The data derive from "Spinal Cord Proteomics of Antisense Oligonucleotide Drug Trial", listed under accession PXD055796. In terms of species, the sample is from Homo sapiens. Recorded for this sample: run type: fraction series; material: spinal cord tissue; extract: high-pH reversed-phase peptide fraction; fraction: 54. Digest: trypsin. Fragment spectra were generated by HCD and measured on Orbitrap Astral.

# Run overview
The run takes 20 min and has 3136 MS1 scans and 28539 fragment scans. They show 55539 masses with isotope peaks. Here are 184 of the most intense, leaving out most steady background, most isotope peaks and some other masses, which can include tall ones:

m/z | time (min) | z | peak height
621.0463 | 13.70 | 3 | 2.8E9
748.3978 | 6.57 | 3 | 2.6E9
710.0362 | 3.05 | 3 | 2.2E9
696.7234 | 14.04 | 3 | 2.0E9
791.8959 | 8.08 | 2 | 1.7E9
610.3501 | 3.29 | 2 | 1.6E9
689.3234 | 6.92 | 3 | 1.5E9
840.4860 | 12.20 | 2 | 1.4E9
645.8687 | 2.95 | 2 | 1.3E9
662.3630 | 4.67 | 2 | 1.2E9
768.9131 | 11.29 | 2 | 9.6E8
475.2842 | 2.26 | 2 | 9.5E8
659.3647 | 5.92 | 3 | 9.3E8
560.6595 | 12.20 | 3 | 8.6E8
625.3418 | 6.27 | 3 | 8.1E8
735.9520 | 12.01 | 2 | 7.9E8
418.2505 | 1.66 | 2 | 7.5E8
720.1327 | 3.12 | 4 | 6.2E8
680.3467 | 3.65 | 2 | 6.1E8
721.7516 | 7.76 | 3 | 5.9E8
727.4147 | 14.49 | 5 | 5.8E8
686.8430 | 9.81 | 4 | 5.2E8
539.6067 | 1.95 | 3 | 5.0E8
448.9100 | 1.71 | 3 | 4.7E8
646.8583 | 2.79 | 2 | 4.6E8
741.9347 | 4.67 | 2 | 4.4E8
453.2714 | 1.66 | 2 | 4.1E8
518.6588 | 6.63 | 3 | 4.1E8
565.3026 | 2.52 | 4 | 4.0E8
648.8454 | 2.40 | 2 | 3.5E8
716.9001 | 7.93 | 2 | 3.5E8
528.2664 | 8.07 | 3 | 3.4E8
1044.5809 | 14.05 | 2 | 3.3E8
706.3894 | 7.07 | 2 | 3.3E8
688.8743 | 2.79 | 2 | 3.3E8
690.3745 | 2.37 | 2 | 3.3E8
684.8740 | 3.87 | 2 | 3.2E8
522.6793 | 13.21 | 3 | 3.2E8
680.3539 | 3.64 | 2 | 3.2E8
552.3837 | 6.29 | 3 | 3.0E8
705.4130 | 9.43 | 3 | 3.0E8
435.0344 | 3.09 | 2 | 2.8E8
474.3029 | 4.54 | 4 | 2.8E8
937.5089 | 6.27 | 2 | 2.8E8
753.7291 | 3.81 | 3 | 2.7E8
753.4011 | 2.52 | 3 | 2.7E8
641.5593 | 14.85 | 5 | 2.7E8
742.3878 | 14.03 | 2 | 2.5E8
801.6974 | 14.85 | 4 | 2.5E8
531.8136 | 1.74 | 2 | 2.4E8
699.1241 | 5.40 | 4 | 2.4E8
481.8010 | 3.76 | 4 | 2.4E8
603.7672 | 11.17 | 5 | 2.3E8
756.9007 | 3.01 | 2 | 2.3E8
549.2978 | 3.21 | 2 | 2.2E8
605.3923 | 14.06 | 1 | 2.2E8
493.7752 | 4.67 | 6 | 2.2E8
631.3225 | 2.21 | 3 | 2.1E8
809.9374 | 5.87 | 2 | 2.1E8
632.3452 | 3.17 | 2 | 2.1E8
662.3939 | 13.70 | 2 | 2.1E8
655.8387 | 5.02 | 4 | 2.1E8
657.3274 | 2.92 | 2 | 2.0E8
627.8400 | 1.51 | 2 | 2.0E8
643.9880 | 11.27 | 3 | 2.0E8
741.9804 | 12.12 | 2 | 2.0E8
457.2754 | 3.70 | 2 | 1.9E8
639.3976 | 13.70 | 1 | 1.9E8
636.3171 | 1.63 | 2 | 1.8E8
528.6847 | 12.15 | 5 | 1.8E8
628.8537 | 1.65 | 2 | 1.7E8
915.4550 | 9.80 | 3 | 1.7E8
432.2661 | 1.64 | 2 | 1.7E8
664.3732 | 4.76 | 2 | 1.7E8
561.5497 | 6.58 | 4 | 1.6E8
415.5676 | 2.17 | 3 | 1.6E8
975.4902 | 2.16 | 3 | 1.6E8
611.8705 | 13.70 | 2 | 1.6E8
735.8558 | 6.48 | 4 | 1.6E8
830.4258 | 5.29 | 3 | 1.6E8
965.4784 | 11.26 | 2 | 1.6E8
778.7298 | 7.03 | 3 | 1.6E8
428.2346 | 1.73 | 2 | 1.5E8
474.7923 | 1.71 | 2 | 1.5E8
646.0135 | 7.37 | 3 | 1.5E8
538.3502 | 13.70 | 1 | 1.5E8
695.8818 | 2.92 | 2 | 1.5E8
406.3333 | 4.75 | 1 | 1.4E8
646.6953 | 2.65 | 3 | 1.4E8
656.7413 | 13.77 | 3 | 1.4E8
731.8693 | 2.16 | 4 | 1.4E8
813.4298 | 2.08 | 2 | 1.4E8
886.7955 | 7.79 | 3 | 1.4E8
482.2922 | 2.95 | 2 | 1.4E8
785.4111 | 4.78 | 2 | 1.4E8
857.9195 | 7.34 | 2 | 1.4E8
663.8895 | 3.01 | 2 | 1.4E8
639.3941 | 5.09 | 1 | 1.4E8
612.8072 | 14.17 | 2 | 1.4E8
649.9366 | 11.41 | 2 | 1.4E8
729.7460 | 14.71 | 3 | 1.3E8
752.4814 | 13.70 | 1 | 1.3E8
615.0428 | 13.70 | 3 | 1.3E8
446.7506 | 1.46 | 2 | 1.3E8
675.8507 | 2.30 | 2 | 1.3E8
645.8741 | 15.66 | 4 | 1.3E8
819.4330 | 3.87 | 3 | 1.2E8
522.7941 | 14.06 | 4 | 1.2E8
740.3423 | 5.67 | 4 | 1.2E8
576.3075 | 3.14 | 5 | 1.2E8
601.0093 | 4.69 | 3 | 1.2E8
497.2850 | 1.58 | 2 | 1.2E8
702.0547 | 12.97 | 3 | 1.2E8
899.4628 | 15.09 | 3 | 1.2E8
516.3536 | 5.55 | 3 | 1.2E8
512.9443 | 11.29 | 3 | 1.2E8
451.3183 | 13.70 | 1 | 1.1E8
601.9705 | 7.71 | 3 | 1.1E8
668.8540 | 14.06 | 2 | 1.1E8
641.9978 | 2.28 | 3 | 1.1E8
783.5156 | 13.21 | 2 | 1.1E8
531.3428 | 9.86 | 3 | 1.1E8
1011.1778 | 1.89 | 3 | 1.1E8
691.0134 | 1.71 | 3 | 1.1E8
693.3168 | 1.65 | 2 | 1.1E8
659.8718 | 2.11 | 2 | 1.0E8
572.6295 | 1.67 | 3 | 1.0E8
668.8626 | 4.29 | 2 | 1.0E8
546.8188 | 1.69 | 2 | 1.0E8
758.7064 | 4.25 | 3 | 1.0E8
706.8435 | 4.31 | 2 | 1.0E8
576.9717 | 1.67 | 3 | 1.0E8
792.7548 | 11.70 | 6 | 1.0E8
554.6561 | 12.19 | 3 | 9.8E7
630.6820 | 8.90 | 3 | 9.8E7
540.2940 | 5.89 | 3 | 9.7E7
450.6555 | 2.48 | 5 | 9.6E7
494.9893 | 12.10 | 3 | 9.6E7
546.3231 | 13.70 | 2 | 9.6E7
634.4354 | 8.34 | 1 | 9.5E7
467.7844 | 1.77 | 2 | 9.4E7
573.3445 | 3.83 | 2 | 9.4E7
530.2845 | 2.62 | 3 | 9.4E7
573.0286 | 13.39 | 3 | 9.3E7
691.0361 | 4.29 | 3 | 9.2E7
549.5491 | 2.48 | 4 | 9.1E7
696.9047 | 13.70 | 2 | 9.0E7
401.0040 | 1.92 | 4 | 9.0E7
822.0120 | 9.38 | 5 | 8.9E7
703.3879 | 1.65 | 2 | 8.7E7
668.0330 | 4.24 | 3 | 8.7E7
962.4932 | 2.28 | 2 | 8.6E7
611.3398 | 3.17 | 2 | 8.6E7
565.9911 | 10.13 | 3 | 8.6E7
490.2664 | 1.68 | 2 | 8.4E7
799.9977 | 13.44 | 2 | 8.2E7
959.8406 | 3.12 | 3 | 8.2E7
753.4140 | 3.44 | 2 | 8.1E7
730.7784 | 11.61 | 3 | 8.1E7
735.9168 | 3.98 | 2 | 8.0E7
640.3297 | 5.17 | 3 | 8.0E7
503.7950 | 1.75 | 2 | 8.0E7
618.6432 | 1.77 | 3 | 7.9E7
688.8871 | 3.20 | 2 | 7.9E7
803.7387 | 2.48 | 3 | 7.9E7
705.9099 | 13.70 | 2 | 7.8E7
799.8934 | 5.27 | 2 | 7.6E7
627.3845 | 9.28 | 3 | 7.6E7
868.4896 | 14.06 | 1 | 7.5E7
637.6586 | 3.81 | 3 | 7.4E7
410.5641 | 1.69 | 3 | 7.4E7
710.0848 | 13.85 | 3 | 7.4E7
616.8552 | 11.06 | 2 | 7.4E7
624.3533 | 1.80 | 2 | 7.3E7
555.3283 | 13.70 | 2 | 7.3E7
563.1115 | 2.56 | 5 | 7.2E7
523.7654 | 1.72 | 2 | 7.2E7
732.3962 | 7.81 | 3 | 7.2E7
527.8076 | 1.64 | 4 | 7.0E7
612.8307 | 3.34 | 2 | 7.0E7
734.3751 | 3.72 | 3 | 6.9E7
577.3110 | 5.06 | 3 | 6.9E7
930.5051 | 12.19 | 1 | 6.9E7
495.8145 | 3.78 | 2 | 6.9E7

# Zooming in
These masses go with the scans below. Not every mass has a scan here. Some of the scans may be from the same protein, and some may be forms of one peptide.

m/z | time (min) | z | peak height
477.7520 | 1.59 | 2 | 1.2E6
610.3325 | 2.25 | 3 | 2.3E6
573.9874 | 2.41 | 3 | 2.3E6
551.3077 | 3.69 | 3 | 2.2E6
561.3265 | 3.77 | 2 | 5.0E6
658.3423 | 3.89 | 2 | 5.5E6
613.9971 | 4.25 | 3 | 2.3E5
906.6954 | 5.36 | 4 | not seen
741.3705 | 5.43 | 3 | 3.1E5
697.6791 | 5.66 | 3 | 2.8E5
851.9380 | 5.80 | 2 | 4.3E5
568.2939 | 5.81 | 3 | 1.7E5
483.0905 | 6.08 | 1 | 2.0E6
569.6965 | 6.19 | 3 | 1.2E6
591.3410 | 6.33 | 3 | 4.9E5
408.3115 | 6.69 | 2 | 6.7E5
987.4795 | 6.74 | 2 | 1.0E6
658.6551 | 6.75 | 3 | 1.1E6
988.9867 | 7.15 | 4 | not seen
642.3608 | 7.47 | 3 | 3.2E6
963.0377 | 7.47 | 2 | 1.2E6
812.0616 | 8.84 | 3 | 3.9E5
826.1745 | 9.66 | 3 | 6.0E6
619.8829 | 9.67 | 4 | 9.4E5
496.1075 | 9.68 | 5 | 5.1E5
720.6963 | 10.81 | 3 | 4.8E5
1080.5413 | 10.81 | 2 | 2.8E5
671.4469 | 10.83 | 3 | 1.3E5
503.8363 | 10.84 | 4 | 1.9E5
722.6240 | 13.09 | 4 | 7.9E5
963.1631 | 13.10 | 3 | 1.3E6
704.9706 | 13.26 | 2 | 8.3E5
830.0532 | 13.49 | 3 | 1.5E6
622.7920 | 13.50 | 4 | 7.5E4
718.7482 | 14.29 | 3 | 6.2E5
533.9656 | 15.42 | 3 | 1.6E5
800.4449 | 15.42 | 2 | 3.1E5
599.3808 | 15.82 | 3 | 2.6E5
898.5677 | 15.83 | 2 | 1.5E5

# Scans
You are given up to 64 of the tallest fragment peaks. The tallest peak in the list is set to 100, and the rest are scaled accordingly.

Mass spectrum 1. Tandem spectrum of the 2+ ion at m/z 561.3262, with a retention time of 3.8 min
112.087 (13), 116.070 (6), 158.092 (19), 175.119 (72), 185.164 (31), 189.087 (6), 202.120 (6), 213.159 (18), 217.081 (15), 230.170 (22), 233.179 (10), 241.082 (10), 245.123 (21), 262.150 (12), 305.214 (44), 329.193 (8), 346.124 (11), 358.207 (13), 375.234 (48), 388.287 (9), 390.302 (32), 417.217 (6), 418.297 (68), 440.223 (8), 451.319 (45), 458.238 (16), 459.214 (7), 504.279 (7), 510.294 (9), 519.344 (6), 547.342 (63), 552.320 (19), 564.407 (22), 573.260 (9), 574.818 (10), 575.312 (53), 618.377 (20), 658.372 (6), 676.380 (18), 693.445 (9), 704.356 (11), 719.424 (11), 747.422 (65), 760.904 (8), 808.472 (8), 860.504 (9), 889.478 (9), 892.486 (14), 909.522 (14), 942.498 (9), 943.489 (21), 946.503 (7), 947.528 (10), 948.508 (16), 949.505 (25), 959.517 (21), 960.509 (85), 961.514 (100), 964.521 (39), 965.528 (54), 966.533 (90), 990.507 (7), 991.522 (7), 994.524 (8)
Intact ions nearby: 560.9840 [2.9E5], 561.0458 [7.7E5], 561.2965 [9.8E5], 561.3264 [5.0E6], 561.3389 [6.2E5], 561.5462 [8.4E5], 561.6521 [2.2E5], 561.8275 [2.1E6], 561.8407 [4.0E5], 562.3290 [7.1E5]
Peak assignments:
* 175.119 = y1
* 418.297 = b1
* 747.422 = b4
* 547.342 = b2
* 575.312 = y5
* 375.234 = y3
* 305.214 = whole tag
* 390.302 = a1
* 245.123 = y2-NH3
* 618.377 = b3
* 158.092 = y1-NH3
* 552.320 = p-H2O 2+
* 112.087 = immonium R-NH3
* 358.207 = y3-NH3
* 262.150 = y2
* 704.356 = y6
* 719.424 = a4
* 947.528 = b6
* 860.504 = b5
* 504.279 = y4
* 519.344 = a2
Candidate: (tmtpro)-LEAELSR (99%)
From: Kinesin heavy chain isoform 5A (KIF5A, Q12840) (or a close relative)

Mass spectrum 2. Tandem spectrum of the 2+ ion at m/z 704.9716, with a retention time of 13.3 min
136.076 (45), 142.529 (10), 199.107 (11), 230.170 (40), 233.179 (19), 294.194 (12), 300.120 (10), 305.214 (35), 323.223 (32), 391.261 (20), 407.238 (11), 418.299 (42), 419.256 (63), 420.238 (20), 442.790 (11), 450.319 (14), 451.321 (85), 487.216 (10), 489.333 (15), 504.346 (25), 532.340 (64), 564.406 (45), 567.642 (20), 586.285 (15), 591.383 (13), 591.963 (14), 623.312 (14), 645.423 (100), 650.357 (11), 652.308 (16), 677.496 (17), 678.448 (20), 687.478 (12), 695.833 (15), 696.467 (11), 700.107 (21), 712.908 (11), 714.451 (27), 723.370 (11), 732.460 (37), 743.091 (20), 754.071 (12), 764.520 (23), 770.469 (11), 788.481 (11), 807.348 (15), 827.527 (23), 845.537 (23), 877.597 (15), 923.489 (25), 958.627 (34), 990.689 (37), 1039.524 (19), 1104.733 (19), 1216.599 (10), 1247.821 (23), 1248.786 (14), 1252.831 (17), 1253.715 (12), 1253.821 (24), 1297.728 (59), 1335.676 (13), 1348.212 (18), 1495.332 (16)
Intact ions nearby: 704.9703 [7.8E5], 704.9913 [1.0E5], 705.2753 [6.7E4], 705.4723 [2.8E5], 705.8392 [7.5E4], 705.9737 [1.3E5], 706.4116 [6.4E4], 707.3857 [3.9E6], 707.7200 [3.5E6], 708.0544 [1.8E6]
Peak assignments:
* 645.423 = b3
* 451.321 = y1
* 532.340 = b2
* 419.256 = b1
* 564.406 = y2
* 990.689 = y6
* 732.460 = b4
* 305.214 = whole tag
* 958.627 = b6
* 714.451 = b4-H2O
* 504.346 = a2
* 764.520 = y4
* 827.527 = b5-H2O
* 845.537 = b5
* 391.261 = a1
* 677.496 = y3
* 877.597 = y5
* 696.467 = p-NH3 2+
Candidate: (tmtpro)-NLLSLLK(tmtpro) (99%)
From: Zinc finger E-box-binding homeobox 1 (ZEB1, P37275)

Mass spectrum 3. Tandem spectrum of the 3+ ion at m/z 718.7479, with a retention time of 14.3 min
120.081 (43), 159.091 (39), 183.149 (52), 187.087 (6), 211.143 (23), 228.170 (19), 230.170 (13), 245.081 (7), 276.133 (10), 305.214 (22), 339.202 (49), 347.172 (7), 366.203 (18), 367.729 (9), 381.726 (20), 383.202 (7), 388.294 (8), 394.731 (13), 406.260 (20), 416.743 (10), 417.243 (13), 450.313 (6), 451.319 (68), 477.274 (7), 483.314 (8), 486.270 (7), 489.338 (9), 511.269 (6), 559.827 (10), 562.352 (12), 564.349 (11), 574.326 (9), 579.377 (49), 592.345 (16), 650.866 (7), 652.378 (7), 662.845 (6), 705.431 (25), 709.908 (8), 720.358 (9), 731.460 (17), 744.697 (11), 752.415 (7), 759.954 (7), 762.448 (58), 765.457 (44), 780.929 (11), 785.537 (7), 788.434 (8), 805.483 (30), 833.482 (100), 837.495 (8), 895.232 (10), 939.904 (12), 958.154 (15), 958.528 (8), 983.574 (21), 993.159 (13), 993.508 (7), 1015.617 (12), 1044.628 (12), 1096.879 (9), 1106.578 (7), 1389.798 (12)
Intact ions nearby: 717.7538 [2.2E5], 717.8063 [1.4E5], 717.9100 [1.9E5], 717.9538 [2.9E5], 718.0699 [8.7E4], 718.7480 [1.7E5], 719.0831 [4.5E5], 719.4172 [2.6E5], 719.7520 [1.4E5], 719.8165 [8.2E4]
Peak assignments:
* 833.482 = b5
* 451.319 = y1
* 762.448 = b4
* 183.149 = int PI-CO
* 339.202 = int PIQ
* 579.377 = y2
* 765.457 = y3
* 120.081 = immonium F
* 159.091 = immonium W
* 705.431 = b3
* 211.143 = int PI
* 305.214 = whole tag
* 983.574 = y5
* 406.260 = b1
* 592.345 = b2
* 562.352 = y2-NH3
* 1389.798 = b10
* 564.349 = a2
* 276.133 = int QF
* 574.326 = b2-H2O
* 347.172 = int QFA
* 486.270 = int PIQF
Candidate: (tmtpro)-TWLGAPIQFAWQK(tmtpro) (99%)
From: WD repeat-containing protein 19 (WDR19, Q8NEZ3)

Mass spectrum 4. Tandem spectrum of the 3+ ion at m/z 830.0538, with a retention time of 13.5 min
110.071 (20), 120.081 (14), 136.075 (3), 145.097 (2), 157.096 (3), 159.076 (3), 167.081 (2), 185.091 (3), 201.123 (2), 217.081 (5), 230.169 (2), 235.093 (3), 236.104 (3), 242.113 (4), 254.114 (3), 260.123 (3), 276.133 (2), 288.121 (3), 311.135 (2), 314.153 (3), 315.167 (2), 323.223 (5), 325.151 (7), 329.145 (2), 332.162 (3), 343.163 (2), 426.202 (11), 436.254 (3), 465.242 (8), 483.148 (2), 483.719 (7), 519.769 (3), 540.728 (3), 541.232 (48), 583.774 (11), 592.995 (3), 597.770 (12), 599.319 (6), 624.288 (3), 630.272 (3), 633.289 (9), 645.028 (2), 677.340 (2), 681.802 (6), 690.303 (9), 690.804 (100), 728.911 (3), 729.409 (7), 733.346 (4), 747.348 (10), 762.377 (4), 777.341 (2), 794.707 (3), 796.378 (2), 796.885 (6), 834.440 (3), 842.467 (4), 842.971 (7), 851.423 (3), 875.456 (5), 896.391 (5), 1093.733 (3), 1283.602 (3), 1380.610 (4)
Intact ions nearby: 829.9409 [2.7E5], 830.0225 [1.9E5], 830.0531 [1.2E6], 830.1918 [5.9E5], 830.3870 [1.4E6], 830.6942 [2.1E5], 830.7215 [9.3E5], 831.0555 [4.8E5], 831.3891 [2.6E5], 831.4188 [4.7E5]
Peak assignments:
* 690.804 = b9 2+
* 541.232 = b6 2+
* 110.071 = immonium H
* 120.081 = immonium F
* 597.770 = b7 2+
* 426.202 = b4 2+
* 747.348 = b10 2+
* 633.289 = b8 2+
* 483.719 = b5 2+
* 796.885 = b11 2+
* 599.319 = b2
* 681.802 = b9-H2O 2+
* 217.081 = y2-H2O
* 896.391 = y9
* 1380.610 = b9
* 242.113 = int SAT-H2O
* 157.096 = int PS-CO
* 136.075 = immonium Y
* 185.091 = int PS
* 159.076 = int SA
* 436.254 = b1
* 332.162 = int FPS
* 235.093 = y2
* 260.123 = int SAT
* 288.121 = y3-H2O
* 624.288 = b8-H2O 2+
* 343.163 = int PSSA
* 167.081 = int PS-H2O
* 483.148 = int HDDD
Candidate: (tmtpro)-MYHDDDLADLVFPSSATADT (99%)
From: Microtubule-associated protein 4 (MAP4, P27816)

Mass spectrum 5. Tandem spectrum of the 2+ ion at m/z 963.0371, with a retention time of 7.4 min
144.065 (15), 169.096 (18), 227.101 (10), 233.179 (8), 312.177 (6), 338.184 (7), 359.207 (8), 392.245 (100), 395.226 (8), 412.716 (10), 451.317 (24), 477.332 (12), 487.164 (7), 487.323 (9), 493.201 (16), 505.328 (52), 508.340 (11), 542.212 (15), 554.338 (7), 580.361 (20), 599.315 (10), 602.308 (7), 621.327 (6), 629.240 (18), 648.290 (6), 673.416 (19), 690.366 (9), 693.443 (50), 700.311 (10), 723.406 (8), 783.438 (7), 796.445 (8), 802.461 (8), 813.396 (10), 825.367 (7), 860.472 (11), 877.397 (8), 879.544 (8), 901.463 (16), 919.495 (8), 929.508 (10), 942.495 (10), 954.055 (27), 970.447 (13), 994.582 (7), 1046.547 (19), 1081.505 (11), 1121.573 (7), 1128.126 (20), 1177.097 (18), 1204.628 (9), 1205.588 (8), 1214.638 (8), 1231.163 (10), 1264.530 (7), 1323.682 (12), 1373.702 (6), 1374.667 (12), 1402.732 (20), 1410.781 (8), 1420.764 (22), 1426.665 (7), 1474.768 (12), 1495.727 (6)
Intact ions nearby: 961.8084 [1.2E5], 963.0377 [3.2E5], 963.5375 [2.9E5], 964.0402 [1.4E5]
Peak assignments:
* 392.245 = b1
* 505.328 = b2
* 693.443 = y3
* 451.317 = y1
* 1420.764 = y10
* 580.361 = y2
* 1402.732 = y10-H2O
* 1046.547 = b7
* 673.416 = b4
* 169.096 = int PA
* 629.240 = int PAEEDS
* 1474.768 = b11
* 1323.682 = y9
* 477.332 = a2
* 487.323 = b2-H2O
* 1214.638 = b9-H2O
* 802.461 = b5
* 879.544 = y5
* 994.582 = y6
Candidate: (tmtpro)-SLPAEEDSVLEK(tmtpro) (99%)
From: Microtubule-associated protein 4 (MAP4, P27816)

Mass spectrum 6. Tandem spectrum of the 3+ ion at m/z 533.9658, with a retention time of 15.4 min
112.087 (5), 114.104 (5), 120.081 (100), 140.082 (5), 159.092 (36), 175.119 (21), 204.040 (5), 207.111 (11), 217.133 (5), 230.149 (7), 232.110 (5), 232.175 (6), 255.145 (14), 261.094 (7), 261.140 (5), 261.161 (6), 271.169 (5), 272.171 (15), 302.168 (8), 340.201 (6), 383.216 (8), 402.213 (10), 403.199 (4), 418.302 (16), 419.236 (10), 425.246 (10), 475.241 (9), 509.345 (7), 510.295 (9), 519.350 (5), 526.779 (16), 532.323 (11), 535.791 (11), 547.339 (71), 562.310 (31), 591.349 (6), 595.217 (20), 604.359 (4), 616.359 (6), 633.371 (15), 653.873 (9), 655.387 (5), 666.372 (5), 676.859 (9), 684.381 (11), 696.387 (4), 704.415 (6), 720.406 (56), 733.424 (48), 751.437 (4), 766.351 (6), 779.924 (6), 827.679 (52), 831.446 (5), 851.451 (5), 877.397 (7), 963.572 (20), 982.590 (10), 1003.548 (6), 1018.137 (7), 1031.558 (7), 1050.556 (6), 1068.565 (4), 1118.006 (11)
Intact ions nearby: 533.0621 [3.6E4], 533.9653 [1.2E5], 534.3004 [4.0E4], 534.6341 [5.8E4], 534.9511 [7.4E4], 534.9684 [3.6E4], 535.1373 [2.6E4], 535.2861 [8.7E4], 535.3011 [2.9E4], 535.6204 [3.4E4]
Peak assignments:
* 120.081 = immonium F
* 547.339 = b2
* 720.406 = y6
* 733.424 = b3
* 159.092 = immonium W
* 175.119 = y1
* 418.302 = b1
* 272.171 = y2
* 633.371 = y5
* 255.145 = y2-NH3
* 532.323 = y4
* 419.236 = y3
* 402.213 = y3-NH3
* 302.168 = int STL
* 1050.556 = b6-H2O
* 261.161 = int LF
* 112.087 = immonium R-NH3
* 519.350 = a2
* 1068.565 = b6
Candidate: (tmtpro)-LEWFSTLFPR (99%)
From: Pre-mRNA-splicing factor 38B (PRPF38B, Q5VTL8)

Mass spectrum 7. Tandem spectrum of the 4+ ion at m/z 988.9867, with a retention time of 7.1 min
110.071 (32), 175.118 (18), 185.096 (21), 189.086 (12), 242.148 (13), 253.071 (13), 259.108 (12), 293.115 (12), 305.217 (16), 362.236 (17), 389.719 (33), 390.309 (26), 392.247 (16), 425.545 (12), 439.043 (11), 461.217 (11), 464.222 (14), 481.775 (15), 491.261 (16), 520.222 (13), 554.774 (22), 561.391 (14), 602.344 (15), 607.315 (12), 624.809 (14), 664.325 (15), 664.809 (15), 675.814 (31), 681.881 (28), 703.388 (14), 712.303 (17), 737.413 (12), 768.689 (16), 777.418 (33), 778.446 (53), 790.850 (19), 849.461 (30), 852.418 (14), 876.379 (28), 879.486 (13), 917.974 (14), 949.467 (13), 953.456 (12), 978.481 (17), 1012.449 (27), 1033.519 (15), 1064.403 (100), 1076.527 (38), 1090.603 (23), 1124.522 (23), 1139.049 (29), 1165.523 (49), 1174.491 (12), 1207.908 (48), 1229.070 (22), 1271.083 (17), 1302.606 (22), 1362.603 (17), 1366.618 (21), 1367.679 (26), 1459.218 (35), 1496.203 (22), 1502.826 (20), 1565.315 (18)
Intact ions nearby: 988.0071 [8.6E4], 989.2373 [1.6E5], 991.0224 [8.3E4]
Peak assignments:
* 1165.523 = y11
* 1459.218 = b21 2+
* 849.461 = b6
* 1139.049 = y18 2+
* 1090.603 = b8
* 1496.203 = y24 2+
* 1302.606 = y21-NH3 2+
* 1366.618 = y22-H2O 2+
* 175.118 = y1
* 491.261 = y5
* 392.247 = b1
* 664.809 = y12 2+
* 703.388 = b4-H2O
* 242.148 = int IGA
Candidate: (tmtpro)-SESIGALQIEQSEESDQGK(tmtpro)YEC(cam)VATNSAGTR (90%)
From: a variant or close relative of Receptor-type tyrosine-protein phosphatase F (PTPRF, P10586)

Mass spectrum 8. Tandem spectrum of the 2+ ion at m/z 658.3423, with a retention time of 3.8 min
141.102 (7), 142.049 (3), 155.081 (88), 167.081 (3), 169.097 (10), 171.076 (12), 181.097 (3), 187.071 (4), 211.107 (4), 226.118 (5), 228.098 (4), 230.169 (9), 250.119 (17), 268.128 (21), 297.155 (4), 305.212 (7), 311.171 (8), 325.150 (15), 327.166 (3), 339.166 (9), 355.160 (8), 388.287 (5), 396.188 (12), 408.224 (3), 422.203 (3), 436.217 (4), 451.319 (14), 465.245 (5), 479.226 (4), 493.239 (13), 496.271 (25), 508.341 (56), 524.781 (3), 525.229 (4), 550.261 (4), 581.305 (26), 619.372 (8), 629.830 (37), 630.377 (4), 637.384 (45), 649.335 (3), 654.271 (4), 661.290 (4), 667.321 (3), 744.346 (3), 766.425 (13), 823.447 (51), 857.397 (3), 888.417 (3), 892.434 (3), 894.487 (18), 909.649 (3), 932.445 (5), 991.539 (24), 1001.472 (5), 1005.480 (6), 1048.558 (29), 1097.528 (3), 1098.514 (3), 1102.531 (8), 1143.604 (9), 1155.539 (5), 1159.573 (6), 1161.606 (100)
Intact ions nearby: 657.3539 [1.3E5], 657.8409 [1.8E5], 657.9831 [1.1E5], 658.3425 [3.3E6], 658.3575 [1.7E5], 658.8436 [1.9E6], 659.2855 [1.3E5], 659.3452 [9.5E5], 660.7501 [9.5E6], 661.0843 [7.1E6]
Peak assignments:
* 823.447 = b6
* 766.425 = b5
* 493.239 = y5
* 305.212 = whole tag
* 550.261 = y6
* 649.335 = p-H2O 2+
Candidate: (tmtpro)-SSSSLGSGSSR (60%); else anything else (40%)
From: Lysine-specific demethylase 4A (KDM4A, O75164), if the peptide is right

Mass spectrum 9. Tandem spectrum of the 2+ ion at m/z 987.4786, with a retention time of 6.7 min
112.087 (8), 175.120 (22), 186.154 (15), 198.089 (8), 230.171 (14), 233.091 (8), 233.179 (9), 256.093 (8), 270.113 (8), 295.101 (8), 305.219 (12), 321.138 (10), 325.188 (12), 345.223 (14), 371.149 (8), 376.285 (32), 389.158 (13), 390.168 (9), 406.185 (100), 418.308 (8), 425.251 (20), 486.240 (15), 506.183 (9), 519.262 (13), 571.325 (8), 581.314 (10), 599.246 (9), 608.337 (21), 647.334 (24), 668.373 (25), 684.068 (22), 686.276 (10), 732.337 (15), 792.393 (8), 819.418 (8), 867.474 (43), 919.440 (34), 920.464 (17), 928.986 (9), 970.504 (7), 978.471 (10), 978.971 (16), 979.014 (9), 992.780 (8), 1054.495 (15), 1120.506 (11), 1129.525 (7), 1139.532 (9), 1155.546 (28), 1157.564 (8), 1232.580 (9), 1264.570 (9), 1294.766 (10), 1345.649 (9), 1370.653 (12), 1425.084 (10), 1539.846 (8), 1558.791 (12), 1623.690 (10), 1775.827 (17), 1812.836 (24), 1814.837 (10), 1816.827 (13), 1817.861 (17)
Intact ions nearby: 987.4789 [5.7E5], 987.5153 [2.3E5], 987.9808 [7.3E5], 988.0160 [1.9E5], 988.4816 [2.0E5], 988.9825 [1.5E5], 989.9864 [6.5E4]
Peak assignments:
* 406.185 = y3
* 1155.546 = y10
* 175.120 = y1
* 920.464 = b6
* 978.971 = p-NH3 2+
* 1054.495 = y9
* 389.158 = y3-NH3
* 978.471 = p-H2O 2+
* 112.087 = immonium R-NH3
* 819.418 = b5
Candidate: (tmtpro)-GVNEDTYSGILDC(cam)AR (90%)
From: Mitochondrial glutamate carrier 1 (SLC25A22, Q9H936)

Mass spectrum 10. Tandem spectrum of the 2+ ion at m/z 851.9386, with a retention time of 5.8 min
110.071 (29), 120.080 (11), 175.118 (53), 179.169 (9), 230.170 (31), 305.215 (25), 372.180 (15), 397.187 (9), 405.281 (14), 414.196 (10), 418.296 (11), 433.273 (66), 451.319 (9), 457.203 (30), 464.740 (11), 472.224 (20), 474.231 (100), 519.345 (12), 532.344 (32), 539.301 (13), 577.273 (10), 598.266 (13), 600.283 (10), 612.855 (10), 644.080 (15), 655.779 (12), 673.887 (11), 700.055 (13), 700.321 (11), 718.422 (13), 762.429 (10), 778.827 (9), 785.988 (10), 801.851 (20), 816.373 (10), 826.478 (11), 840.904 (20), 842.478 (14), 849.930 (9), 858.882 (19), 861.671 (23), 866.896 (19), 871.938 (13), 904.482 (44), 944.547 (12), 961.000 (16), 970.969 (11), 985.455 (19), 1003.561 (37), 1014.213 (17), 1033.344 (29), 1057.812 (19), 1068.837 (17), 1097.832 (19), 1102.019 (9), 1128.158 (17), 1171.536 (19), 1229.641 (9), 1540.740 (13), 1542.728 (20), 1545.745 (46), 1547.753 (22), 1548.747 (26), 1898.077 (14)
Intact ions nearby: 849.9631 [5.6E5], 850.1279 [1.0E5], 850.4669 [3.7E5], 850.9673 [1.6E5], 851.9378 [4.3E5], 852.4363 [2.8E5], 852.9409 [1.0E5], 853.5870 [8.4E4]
Peak assignments:
* 474.231 = y4
* 433.273 = b1
* 175.118 = y1
* 904.482 = b5
* 1003.561 = b6
* 532.344 = b2
* 457.203 = y4-NH3
* 305.215 = whole tag
* 985.455 = y9
* 1171.536 = y10
* 405.281 = a1
* 718.422 = b3
* 700.321 = y6
* 577.273 = y10-H2O 2+
* 1229.641 = b8
Candidate: (tmtpro)-QVWGEVPEPSDR (99%)
From: Ubiquinol-cytochrome c reductase complex assembly factor 4 (UQCC4, Q4G0I0)

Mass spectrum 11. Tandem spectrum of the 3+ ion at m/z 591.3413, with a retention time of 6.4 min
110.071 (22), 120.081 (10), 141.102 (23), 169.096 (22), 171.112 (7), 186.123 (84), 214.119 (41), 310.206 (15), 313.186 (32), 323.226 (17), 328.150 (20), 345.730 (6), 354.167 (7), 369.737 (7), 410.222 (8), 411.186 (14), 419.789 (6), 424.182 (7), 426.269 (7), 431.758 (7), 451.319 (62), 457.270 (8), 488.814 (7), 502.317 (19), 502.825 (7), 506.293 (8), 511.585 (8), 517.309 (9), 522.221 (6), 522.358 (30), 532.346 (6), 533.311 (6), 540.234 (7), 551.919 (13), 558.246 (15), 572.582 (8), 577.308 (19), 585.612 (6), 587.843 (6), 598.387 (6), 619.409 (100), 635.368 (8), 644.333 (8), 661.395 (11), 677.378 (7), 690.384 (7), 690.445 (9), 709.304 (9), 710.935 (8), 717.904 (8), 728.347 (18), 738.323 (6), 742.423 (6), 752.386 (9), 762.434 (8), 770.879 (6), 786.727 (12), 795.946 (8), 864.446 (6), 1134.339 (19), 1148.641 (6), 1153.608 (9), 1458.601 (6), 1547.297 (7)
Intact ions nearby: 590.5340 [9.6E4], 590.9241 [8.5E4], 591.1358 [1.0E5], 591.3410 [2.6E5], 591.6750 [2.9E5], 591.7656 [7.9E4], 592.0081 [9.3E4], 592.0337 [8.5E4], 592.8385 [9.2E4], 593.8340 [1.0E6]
Peak assignments:
* 619.409 = y3
* 186.123 = a2
* 451.319 = y1
* 214.119 = b2
* 313.186 = b3
* 522.358 = y2
* 141.102 = int AP-CO
* 169.096 = int AP
* 328.150 = int PTE
* 310.206 = y3 2+
* 690.445 = y4
* 1153.608 = b11
* 506.293 = b5-NH3
* 171.112 = int VA
* 426.269 = b4
* 1148.641 = y8
* 345.730 = y4 2+
Candidate: NVVLPTETEVAPAK(tmtpro) (99%)
From: Microtubule-associated protein 4 (MAP4, P27816)

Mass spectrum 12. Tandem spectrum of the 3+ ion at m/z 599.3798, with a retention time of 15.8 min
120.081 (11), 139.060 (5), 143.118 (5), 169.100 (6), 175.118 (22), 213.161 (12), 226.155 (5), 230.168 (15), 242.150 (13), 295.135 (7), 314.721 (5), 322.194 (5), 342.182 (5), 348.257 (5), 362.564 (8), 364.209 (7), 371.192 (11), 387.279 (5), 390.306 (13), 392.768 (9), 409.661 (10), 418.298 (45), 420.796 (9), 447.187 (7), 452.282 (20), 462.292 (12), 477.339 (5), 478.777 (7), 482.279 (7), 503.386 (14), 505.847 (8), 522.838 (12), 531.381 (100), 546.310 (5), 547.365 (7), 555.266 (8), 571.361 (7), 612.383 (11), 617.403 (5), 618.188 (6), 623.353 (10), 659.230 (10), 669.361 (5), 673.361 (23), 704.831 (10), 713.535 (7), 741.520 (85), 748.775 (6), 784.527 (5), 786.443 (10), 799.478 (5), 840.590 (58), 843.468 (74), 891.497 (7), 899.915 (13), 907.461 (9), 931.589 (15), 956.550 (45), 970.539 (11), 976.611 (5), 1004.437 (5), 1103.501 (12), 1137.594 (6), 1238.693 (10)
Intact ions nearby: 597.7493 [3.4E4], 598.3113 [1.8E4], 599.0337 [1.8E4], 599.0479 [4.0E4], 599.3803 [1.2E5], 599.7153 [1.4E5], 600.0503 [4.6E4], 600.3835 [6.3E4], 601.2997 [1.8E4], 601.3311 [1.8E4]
Peak assignments:
* 531.381 = b2
* 741.520 = b4
* 843.468 = y7
* 840.590 = b5
* 956.550 = y8
* 418.298 = b1
* 673.361 = y5
* 175.118 = y1
* 503.386 = a2
* 390.306 = a1
* 242.150 = int LQ
* 213.161 = int LV
* 371.192 = int LQE
* 786.443 = y6
* 478.777 = y8 2+
Candidate: (tmtpro)-LIPLVLGLQEQLR (99%)
From: Importin-13 (IPO13, O94829)

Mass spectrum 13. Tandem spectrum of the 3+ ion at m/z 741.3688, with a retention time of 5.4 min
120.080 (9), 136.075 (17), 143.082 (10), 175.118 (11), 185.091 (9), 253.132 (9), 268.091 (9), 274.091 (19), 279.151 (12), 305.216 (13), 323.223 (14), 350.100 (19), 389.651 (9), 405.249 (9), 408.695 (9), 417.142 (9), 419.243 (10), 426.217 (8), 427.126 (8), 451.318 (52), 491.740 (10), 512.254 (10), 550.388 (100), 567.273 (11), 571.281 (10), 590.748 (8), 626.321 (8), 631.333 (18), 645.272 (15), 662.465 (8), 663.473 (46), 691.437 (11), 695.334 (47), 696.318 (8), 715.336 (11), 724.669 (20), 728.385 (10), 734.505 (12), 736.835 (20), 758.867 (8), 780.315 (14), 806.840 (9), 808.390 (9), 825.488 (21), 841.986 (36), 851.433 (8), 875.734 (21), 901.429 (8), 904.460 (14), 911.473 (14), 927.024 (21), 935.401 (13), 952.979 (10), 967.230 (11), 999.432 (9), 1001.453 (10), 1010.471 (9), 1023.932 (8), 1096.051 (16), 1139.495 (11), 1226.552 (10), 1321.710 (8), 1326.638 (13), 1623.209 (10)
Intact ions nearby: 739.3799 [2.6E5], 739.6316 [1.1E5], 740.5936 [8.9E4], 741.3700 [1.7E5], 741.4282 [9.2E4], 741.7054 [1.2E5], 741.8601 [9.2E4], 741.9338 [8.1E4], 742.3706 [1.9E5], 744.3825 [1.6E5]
Peak assignments:
* 550.388 = y2
* 451.318 = y1
* 695.334 = b3
* 663.473 = y3
* 350.100 = int SDM(ox)
* 631.333 = b3-CH4SO
* 1326.638 = y9-NH3
* 305.216 = whole tag
* 734.505 = y4
* 1139.495 = b7
* 567.273 = b2
* 728.385 = b4-CH4SO
* 1226.552 = b8
* 1010.471 = b6
Candidate: (tmtpro)-DM(ox)QPSMESDM(ox)ALVK(tmtpro) (95%)
From: Microtubule-associated protein 4 (MAP4, P27816)

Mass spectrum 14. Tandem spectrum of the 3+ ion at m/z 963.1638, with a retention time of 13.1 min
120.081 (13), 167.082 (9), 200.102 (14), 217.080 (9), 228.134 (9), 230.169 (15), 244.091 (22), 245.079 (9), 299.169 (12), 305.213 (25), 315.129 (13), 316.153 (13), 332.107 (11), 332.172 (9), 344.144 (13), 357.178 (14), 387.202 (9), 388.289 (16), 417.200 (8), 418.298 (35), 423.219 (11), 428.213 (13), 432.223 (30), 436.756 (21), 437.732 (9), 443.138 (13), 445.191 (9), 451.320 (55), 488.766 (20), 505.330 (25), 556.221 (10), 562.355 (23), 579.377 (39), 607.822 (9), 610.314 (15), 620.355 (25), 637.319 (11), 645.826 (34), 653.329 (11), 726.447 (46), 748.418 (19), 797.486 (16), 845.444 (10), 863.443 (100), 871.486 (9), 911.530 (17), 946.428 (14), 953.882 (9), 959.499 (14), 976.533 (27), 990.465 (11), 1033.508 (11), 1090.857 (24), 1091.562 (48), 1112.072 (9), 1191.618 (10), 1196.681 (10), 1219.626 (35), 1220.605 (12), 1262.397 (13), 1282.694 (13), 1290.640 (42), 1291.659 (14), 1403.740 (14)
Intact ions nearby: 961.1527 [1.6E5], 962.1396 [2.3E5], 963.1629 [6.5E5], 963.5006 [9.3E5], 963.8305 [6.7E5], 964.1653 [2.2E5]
Peak assignments:
* 863.443 = b5
* 451.320 = y1
* 1091.562 = b7
* 726.447 = y3
* 1290.640 = b9
* 579.377 = y2
* 1219.626 = b8
* 418.298 = b1
* 976.533 = b6
* 305.213 = whole tag
* 505.330 = b2
* 620.355 = b3
* 562.355 = y2-NH3
* 244.091 = int DQ
* 748.418 = b4
* 911.530 = y5
* 797.486 = y4
* 1403.740 = b10
* 357.178 = int QDL
* 959.499 = b6-NH3
* 200.102 = int QA
* 428.213 = int LDQA
* 1282.694 = y8
* 344.144 = int DLD
* 316.153 = int LSD
* 315.129 = int DQA
* 120.081 = immonium F
* 299.169 = int LNA
* 332.107 = int SDE
* 1191.618 = a8
* 845.444 = b5-H2O
* 245.079 = int DE
* 217.080 = int DE-CO
* 445.191 = int LSDE
* 228.134 = int LN
Candidate: (tmtpro)-LSDQDLDQALSDEELNAFQK(tmtpro) (99%)
From: Mitochondrial Rho GTPase 2 (RHOT2, Q8IXI1)

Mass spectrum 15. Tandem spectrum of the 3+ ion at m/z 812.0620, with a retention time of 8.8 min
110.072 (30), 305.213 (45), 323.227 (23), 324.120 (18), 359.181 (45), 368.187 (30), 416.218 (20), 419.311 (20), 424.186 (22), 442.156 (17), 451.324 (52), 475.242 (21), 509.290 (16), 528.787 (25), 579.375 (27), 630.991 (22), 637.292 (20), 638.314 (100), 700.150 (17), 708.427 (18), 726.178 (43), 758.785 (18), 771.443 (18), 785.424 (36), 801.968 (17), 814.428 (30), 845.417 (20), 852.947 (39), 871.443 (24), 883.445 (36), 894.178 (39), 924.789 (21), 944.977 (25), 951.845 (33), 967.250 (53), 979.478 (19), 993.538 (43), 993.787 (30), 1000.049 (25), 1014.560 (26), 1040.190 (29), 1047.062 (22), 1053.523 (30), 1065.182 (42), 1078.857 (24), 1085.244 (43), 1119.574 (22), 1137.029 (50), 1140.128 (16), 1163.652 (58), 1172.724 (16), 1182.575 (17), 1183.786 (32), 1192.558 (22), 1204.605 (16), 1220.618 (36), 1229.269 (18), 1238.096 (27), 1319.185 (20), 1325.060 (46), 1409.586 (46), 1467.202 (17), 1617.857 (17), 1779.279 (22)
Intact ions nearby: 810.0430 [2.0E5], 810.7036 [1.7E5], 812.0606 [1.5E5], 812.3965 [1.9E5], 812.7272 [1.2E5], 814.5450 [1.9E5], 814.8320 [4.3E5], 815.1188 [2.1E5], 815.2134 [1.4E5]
Peak assignments:
* 638.314 = b3
* 451.324 = y1
* 305.213 = whole tag
* 1053.523 = y6
* 579.375 = y2
* 979.478 = b6
* 708.427 = y3
* 1182.575 = y7
Candidate: (tmtpro)-DMSPPFIC(cam)EETDEQK(tmtpro) (90%)
From: EH domain-binding protein 1 (EHBP1, Q8NDI1)

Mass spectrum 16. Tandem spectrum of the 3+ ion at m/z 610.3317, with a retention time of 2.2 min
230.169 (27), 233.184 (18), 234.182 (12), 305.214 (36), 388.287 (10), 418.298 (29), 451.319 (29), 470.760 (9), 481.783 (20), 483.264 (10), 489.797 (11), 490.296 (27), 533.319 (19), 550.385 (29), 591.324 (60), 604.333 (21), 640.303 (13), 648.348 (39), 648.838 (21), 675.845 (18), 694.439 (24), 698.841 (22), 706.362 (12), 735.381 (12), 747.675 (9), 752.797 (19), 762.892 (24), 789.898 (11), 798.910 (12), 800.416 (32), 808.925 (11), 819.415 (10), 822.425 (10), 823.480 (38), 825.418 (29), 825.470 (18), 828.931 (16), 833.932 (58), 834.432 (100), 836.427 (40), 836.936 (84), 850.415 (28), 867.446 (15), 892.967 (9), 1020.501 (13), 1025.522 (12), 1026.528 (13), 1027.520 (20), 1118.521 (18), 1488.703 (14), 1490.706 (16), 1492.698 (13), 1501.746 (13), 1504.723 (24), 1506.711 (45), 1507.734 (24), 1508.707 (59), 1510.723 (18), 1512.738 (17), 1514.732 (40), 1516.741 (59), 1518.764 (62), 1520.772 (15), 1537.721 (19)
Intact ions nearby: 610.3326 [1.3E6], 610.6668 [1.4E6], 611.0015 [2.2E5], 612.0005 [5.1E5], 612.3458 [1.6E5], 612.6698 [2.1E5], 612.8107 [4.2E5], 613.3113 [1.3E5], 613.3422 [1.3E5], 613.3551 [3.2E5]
Peak assignments:
* 591.324 = y8 2+
* 648.348 = b3
* 823.480 = y5
* 305.214 = whole tag
* 418.298 = b1
* 451.319 = y1
* 550.385 = y2
* 850.415 = b5
* 490.296 = y6 2+
* 694.439 = y4
* 604.333 = p-H2O 3+
* 648.838 = y9 2+
* 481.783 = y6-NH3 2+
* 533.319 = b2
* 1118.521 = b7-NH3
* 640.303 = b9 2+
* 735.381 = b4
Candidate: (tmtpro)-LDDSDREGSVK(tmtpro) (99%)
From: Interferon-induced protein with tetratricopeptide repeats 5 (IFIT5, Q13325)

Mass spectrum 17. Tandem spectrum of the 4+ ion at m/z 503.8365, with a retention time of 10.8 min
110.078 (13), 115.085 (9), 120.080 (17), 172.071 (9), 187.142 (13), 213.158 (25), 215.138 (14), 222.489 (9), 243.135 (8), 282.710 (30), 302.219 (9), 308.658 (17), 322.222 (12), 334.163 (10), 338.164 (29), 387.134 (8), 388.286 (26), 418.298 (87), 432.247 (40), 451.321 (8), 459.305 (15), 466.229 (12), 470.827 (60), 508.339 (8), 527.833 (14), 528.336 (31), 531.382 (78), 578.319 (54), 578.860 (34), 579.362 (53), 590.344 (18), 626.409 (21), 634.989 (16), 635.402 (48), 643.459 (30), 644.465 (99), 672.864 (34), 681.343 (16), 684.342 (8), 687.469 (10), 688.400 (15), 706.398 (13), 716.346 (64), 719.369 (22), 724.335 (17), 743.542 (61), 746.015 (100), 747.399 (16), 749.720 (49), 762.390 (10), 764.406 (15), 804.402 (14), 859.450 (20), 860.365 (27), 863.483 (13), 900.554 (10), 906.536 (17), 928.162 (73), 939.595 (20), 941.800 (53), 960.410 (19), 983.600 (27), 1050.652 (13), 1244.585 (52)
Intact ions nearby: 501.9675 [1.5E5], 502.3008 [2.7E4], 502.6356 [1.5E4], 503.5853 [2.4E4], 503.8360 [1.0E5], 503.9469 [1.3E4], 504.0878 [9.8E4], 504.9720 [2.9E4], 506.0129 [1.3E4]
Peak assignments:
* 644.465 = b3
* 418.298 = b1
* 531.382 = b2
* 743.542 = b4
* 470.827 = y3 2+
* 635.402 = y6 2+
* 578.860 = y5 2+
* 528.336 = y4 2+
* 626.409 = y6-H2O 2+
* 451.321 = y1
Candidate: (tmtpro)-ILIVITDGK(tmtpro)K(tmtpro) (99%)
From: Integrin alpha-X (ITGAX, P20702)

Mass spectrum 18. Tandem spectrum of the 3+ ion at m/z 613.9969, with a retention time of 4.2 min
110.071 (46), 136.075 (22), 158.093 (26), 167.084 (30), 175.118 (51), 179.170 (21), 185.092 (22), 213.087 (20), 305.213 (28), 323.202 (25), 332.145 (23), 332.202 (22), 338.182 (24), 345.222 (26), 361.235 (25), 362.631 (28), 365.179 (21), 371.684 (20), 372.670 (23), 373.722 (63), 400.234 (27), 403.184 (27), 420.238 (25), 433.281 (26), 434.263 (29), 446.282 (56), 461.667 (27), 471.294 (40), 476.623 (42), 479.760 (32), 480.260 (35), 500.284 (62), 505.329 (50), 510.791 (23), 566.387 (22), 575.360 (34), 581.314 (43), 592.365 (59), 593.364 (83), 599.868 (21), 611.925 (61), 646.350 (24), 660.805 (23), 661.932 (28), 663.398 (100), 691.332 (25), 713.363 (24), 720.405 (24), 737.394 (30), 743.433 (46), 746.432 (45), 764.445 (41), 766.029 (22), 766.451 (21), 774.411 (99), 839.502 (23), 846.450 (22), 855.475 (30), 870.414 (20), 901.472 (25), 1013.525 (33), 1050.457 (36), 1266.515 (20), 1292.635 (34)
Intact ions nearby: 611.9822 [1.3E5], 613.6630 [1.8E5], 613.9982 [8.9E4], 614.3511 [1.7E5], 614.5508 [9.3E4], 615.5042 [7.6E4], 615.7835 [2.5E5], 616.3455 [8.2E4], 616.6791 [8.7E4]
Peak assignments:
* 663.398 = b4
* 774.411 = y7
* 593.364 = b3 13C
* 500.284 = y5-NH3
* 592.365 = b3
* 175.118 = y1
* 505.329 = b2
* 746.432 = b5-H2O
* 764.445 = b5
* 305.213 = whole tag
* 403.184 = int ATET
* 345.222 = y3
* 158.093 = y1-NH3
* 646.350 = y6
* 332.145 = int TET
Candidate: (tmtpro)-SISATETAQEATLGR isolated at M+1 (99%)
From: Telomerase protein component 1 (TEP1, Q99973)

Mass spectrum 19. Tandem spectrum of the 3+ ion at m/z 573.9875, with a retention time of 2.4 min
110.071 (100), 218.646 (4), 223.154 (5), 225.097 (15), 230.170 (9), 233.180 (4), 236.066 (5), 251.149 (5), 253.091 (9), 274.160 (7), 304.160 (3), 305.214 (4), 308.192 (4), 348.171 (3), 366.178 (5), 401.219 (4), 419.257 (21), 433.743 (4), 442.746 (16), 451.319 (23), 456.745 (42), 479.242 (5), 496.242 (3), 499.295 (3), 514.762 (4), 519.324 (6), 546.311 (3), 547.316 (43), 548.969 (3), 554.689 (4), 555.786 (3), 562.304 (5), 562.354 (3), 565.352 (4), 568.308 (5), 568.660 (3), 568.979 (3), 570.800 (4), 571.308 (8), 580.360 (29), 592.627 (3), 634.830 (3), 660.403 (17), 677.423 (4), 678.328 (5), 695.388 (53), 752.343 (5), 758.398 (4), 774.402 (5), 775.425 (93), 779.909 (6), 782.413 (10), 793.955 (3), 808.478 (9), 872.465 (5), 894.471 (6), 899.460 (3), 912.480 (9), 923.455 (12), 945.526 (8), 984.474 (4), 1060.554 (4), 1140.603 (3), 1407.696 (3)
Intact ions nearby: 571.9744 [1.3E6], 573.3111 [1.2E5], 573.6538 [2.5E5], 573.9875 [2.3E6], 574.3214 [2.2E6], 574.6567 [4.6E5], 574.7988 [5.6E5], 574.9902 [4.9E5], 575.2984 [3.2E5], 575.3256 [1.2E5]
Peak assignments:
* 110.071 = immonium H
* 775.425 = b4
* 695.388 = y3
* 547.316 = b2
* 456.745 = b5 2+
* 580.360 = y2
* 451.319 = y1
* 419.257 = b1
* 660.403 = b3
* 225.097 = int DH-CO
* 808.478 = y4
* 253.091 = int DH
* 912.480 = b5
* 945.526 = y5
* 894.471 = b5-H2O
* 519.324 = a2
* 223.154 = int HI-CO
* 568.308 = p-NH3 3+
* 251.149 = int HI
* 366.178 = int IDH
* 305.214 = whole tag
* 570.800 = b7 2+
* 758.398 = b4-NH3
* 1060.554 = y6
* 1140.603 = b7
* 562.354 = y2-H2O
Candidate: (tmtpro)-NQIDHIDEK(tmtpro) (99%)
From: Lumican (LUM, P51884)

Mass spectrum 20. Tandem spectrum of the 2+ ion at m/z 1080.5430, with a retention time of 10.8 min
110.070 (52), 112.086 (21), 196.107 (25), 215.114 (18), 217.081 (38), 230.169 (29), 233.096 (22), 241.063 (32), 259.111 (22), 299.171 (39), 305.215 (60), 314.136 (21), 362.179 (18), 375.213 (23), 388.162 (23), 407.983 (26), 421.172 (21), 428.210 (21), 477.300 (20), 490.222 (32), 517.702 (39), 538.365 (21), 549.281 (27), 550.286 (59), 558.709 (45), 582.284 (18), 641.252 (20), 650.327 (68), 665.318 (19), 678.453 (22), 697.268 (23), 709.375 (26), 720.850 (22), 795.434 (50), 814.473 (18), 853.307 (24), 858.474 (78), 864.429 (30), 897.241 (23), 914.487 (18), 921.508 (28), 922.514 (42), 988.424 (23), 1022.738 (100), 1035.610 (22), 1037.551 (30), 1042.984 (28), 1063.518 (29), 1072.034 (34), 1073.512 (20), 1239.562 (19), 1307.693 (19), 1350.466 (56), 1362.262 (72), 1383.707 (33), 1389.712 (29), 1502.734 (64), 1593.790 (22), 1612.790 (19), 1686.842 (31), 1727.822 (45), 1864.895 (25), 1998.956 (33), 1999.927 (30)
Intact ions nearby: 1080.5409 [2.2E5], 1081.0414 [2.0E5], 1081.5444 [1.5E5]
Peak assignments:
* 650.327 = a3
* 305.215 = whole tag
* 1072.034 = p-NH3 2+
* 864.429 = b5
* 921.508 = y8
* 549.281 = b2
* 1593.790 = y14-H2O
* 112.086 = immonium R-NH3
* 1239.562 = b8
* 215.114 = y2-NH3
Candidate: (tmtpro)-EDEVSPYDYVLQVSGR (90%)
From: Phosphatidylinositol 4,5-bisphosphate 3-kinase catalytic subunit beta isoform (PIK3CB, P42338)

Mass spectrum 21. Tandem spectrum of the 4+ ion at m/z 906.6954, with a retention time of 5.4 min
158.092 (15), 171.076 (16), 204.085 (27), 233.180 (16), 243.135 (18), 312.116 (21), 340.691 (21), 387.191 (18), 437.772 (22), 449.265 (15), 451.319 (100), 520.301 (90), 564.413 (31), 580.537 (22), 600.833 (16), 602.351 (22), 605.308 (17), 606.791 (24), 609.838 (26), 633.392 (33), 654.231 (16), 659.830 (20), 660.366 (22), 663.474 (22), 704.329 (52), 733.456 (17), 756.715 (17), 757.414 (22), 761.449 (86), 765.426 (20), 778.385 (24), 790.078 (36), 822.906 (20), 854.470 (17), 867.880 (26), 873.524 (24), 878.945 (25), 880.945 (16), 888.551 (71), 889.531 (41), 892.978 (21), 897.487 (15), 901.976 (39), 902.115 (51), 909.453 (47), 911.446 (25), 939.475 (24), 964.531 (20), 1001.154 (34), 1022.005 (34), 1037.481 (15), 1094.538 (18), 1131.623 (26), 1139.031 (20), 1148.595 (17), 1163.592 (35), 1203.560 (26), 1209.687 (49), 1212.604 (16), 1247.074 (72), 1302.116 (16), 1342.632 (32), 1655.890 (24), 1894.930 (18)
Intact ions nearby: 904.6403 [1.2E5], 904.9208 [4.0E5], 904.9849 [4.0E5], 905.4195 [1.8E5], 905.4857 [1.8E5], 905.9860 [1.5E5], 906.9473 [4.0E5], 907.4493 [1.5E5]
Peak assignments:
* 520.301 = b3
* 761.449 = b5
* 1247.074 = y20 2+
* 909.453 = y14 2+
* 1022.005 = y16-H2O 2+
* 633.392 = b4
* 1131.623 = b8
* 1203.560 = y19 2+
* 1139.031 = y18 2+
* 1148.595 = b16 2+
* 605.308 = y6
* 1302.116 = y21-H2O 2+
* 880.945 = y13 2+
* 158.092 = y1-NH3
* 449.265 = b2
Candidate: (tmtpro)-SGALQIEQSEESDQGK(tmtpro)YEC(cam)VATNSAGTR (90%)
From: a variant or close relative of Receptor-type tyrosine-protein phosphatase F (PTPRF, P10586)

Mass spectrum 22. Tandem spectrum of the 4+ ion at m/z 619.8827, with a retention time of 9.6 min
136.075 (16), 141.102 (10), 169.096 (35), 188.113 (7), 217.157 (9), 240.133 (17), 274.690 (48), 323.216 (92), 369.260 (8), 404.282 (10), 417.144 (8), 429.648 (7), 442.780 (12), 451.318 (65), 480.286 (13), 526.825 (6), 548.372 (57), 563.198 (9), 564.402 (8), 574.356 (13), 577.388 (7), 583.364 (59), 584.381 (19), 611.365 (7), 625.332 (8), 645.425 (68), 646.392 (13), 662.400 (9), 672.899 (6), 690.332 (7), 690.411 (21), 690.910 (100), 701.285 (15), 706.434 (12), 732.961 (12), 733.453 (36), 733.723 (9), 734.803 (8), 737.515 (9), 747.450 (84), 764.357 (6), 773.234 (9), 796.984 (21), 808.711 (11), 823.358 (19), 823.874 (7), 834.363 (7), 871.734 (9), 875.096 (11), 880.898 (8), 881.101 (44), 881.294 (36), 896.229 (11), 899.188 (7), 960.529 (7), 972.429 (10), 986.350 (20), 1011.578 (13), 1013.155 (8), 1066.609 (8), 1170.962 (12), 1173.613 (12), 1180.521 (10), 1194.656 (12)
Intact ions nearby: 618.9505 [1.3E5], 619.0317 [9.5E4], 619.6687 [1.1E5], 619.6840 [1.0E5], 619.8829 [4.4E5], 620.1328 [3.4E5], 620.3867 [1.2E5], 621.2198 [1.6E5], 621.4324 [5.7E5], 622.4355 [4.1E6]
Peak assignments:
* 690.910 = b8 2+
* 323.216 = y3 2+
* 747.450 = b9 2+
* 645.425 = y3
* 451.318 = y1
* 583.364 = b5 2+
* 548.372 = y2
* 274.690 = y2 2+
* 169.096 = int PA
* 796.984 = b10 2+
* 240.133 = int PAA
* 574.356 = b5-H2O 2+
* 442.780 = y6 2+
* 141.102 = int PA-CO
* 737.515 = b1
* 662.400 = b7 2+
* 369.260 = b1 2+
* 526.825 = b4 2+
Candidate: (tmtpro)-K(tmtpro)PMSLASGLVPAAPPK(tmtpro) (99%)
From: Microtubule-associated protein 4 (MAP4, P27816)

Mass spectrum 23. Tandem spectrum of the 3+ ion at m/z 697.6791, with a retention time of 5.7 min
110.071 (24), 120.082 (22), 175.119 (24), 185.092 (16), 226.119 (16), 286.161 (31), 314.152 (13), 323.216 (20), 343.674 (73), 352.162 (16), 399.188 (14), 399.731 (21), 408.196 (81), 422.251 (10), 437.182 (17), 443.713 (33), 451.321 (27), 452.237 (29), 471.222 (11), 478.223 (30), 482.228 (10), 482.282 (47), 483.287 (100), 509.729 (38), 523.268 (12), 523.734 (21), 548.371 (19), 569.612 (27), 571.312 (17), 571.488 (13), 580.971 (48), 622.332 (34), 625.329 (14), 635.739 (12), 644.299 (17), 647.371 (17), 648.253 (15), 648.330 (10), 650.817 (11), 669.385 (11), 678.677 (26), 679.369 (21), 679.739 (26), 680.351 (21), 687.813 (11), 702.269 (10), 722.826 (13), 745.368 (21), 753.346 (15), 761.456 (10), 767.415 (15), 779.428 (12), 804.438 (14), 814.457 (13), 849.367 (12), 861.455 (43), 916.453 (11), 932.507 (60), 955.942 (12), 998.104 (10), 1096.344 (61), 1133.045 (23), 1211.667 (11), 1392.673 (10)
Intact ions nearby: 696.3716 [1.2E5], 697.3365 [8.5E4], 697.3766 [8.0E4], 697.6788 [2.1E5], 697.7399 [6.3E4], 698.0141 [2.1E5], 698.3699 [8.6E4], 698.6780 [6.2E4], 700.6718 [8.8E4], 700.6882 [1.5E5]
Peak assignments:
* 408.196 = b4 2+
* 343.674 = b3 2+
* 932.507 = y9
* 861.455 = y8
* 443.713 = b5 2+
* 286.161 = b2 2+
* 175.119 = y1
* 110.071 = immonium H
* 523.734 = b6 2+
* 644.299 = b9 2+
* 571.312 = b2
* 804.438 = y7
* 399.188 = b4-H2O 2+
Candidate: (tmtpro)-EHDEAC(cam)LAGVAQMSIR (99%)
From: WD repeat-containing protein 19 (WDR19, Q8NEZ3)

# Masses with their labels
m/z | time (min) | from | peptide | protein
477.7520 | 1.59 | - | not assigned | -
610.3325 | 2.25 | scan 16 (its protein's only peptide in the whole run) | (tmtpro)-LDDSDREGSVK(tmtpro) | IFIT5 (rests on one peptide)
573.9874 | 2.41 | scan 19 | (tmtpro)-NQIDHIDEK(tmtpro) | LUM
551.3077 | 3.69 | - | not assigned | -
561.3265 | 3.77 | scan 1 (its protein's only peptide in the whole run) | (tmtpro)-LEAELSR | KIF5A (or a close relative) (rests on one peptide)
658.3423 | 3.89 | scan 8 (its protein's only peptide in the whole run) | (tmtpro)-SSSSLGSGSSR (uncertain) | KDM4A, if the peptide is right (rests on one peptide)
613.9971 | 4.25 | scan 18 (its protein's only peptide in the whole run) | (tmtpro)-SISATETAQEATLGR isolated at M+1 | TEP1 (rests on one peptide)
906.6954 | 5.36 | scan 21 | (tmtpro)-SGALQIEQSEESDQGK(tmtpro)YEC(cam)VATNSAGTR | a variant or close relative of PTPRF
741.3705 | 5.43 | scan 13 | (tmtpro)-DM(ox)QPSMESDM(ox)ALVK(tmtpro) | MAP4
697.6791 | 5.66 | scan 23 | (tmtpro)-EHDEAC(cam)LAGVAQMSIR | WDR19
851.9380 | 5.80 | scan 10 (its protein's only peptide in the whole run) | (tmtpro)-QVWGEVPEPSDR | UQCC4 (rests on one peptide)
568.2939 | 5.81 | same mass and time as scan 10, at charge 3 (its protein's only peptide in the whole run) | (tmtpro)-QVWGEVPEPSDR | UQCC4 (rests on one peptide)
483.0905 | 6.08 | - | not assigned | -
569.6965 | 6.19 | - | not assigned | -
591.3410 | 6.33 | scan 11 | NVVLPTETEVAPAK(tmtpro) | MAP4
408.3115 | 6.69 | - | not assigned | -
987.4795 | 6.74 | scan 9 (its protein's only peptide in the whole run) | (tmtpro)-GVNEDTYSGILDC(cam)AR | SLC25A22 (rests on one peptide)
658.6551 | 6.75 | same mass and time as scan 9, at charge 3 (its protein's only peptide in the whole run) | (tmtpro)-GVNEDTYSGILDC(cam)AR | SLC25A22 (rests on one peptide)
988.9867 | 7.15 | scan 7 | (tmtpro)-SESIGALQIEQSEESDQGK(tmtpro)YEC(cam)VATNSAGTR | a variant or close relative of PTPRF
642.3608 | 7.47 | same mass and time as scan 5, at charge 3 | (tmtpro)-SLPAEEDSVLEK(tmtpro) | MAP4
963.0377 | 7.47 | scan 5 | (tmtpro)-SLPAEEDSVLEK(tmtpro) | MAP4
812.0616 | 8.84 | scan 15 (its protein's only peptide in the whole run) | (tmtpro)-DMSPPFIC(cam)EETDEQK(tmtpro) | EHBP1 (rests on one peptide)
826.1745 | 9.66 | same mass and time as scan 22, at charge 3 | (tmtpro)-K(tmtpro)PMSLASGLVPAAPPK(tmtpro) | MAP4
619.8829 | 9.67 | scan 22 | (tmtpro)-K(tmtpro)PMSLASGLVPAAPPK(tmtpro) | MAP4
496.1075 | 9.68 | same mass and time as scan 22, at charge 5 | (tmtpro)-K(tmtpro)PMSLASGLVPAAPPK(tmtpro) | MAP4
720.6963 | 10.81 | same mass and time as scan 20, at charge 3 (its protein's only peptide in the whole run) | (tmtpro)-EDEVSPYDYVLQVSGR | PIK3CB (rests on one peptide)
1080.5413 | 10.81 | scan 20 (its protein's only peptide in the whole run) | (tmtpro)-EDEVSPYDYVLQVSGR | PIK3CB (rests on one peptide)
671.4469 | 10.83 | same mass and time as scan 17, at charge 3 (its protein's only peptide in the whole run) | (tmtpro)-ILIVITDGK(tmtpro)K(tmtpro) | ITGAX (rests on one peptide)
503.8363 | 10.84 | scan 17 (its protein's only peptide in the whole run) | (tmtpro)-ILIVITDGK(tmtpro)K(tmtpro) | ITGAX (rests on one peptide)
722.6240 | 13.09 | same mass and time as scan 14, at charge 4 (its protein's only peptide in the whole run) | (tmtpro)-LSDQDLDQALSDEELNAFQK(tmtpro) | RHOT2 (rests on one peptide)
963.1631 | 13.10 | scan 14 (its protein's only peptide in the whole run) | (tmtpro)-LSDQDLDQALSDEELNAFQK(tmtpro) | RHOT2 (rests on one peptide)
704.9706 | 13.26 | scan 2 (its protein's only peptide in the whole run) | (tmtpro)-NLLSLLK(tmtpro) | ZEB1 (rests on one peptide)
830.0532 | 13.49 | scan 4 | (tmtpro)-MYHDDDLADLVFPSSATADT | MAP4
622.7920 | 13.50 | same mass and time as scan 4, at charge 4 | (tmtpro)-MYHDDDLADLVFPSSATADT | MAP4
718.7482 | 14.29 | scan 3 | (tmtpro)-TWLGAPIQFAWQK(tmtpro) | WDR19
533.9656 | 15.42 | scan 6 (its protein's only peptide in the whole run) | (tmtpro)-LEWFSTLFPR | PRPF38B (rests on one peptide)
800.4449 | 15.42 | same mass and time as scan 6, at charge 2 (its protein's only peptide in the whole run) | (tmtpro)-LEWFSTLFPR | PRPF38B (rests on one peptide)
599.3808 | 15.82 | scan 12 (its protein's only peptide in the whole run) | (tmtpro)-LIPLVLGLQEQLR | IPO13 (rests on one peptide)
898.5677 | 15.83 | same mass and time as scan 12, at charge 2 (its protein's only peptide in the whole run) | (tmtpro)-LIPLVLGLQEQLR | IPO13 (rests on one peptide)

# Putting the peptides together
- Scans 3 and 23: 2 peptides of WD repeat-containing protein 19 (WDR19, Q8NEZ3). These scans cover residues 11-23 and 808-823 of its 1342 residues.
- Scans 4, 5, 11, 13 and 22: 5 peptides of Microtubule-associated protein 4 (MAP4, P27816). These scans cover residues 143-162, 291-304, 333-346, 636-647 and 739-754 of its 1152 residues.
- Scans 7 and 21: 2 peptides of Receptor-type tyrosine-protein phosphatase F (PTPRF, P10586) or of its close relatives.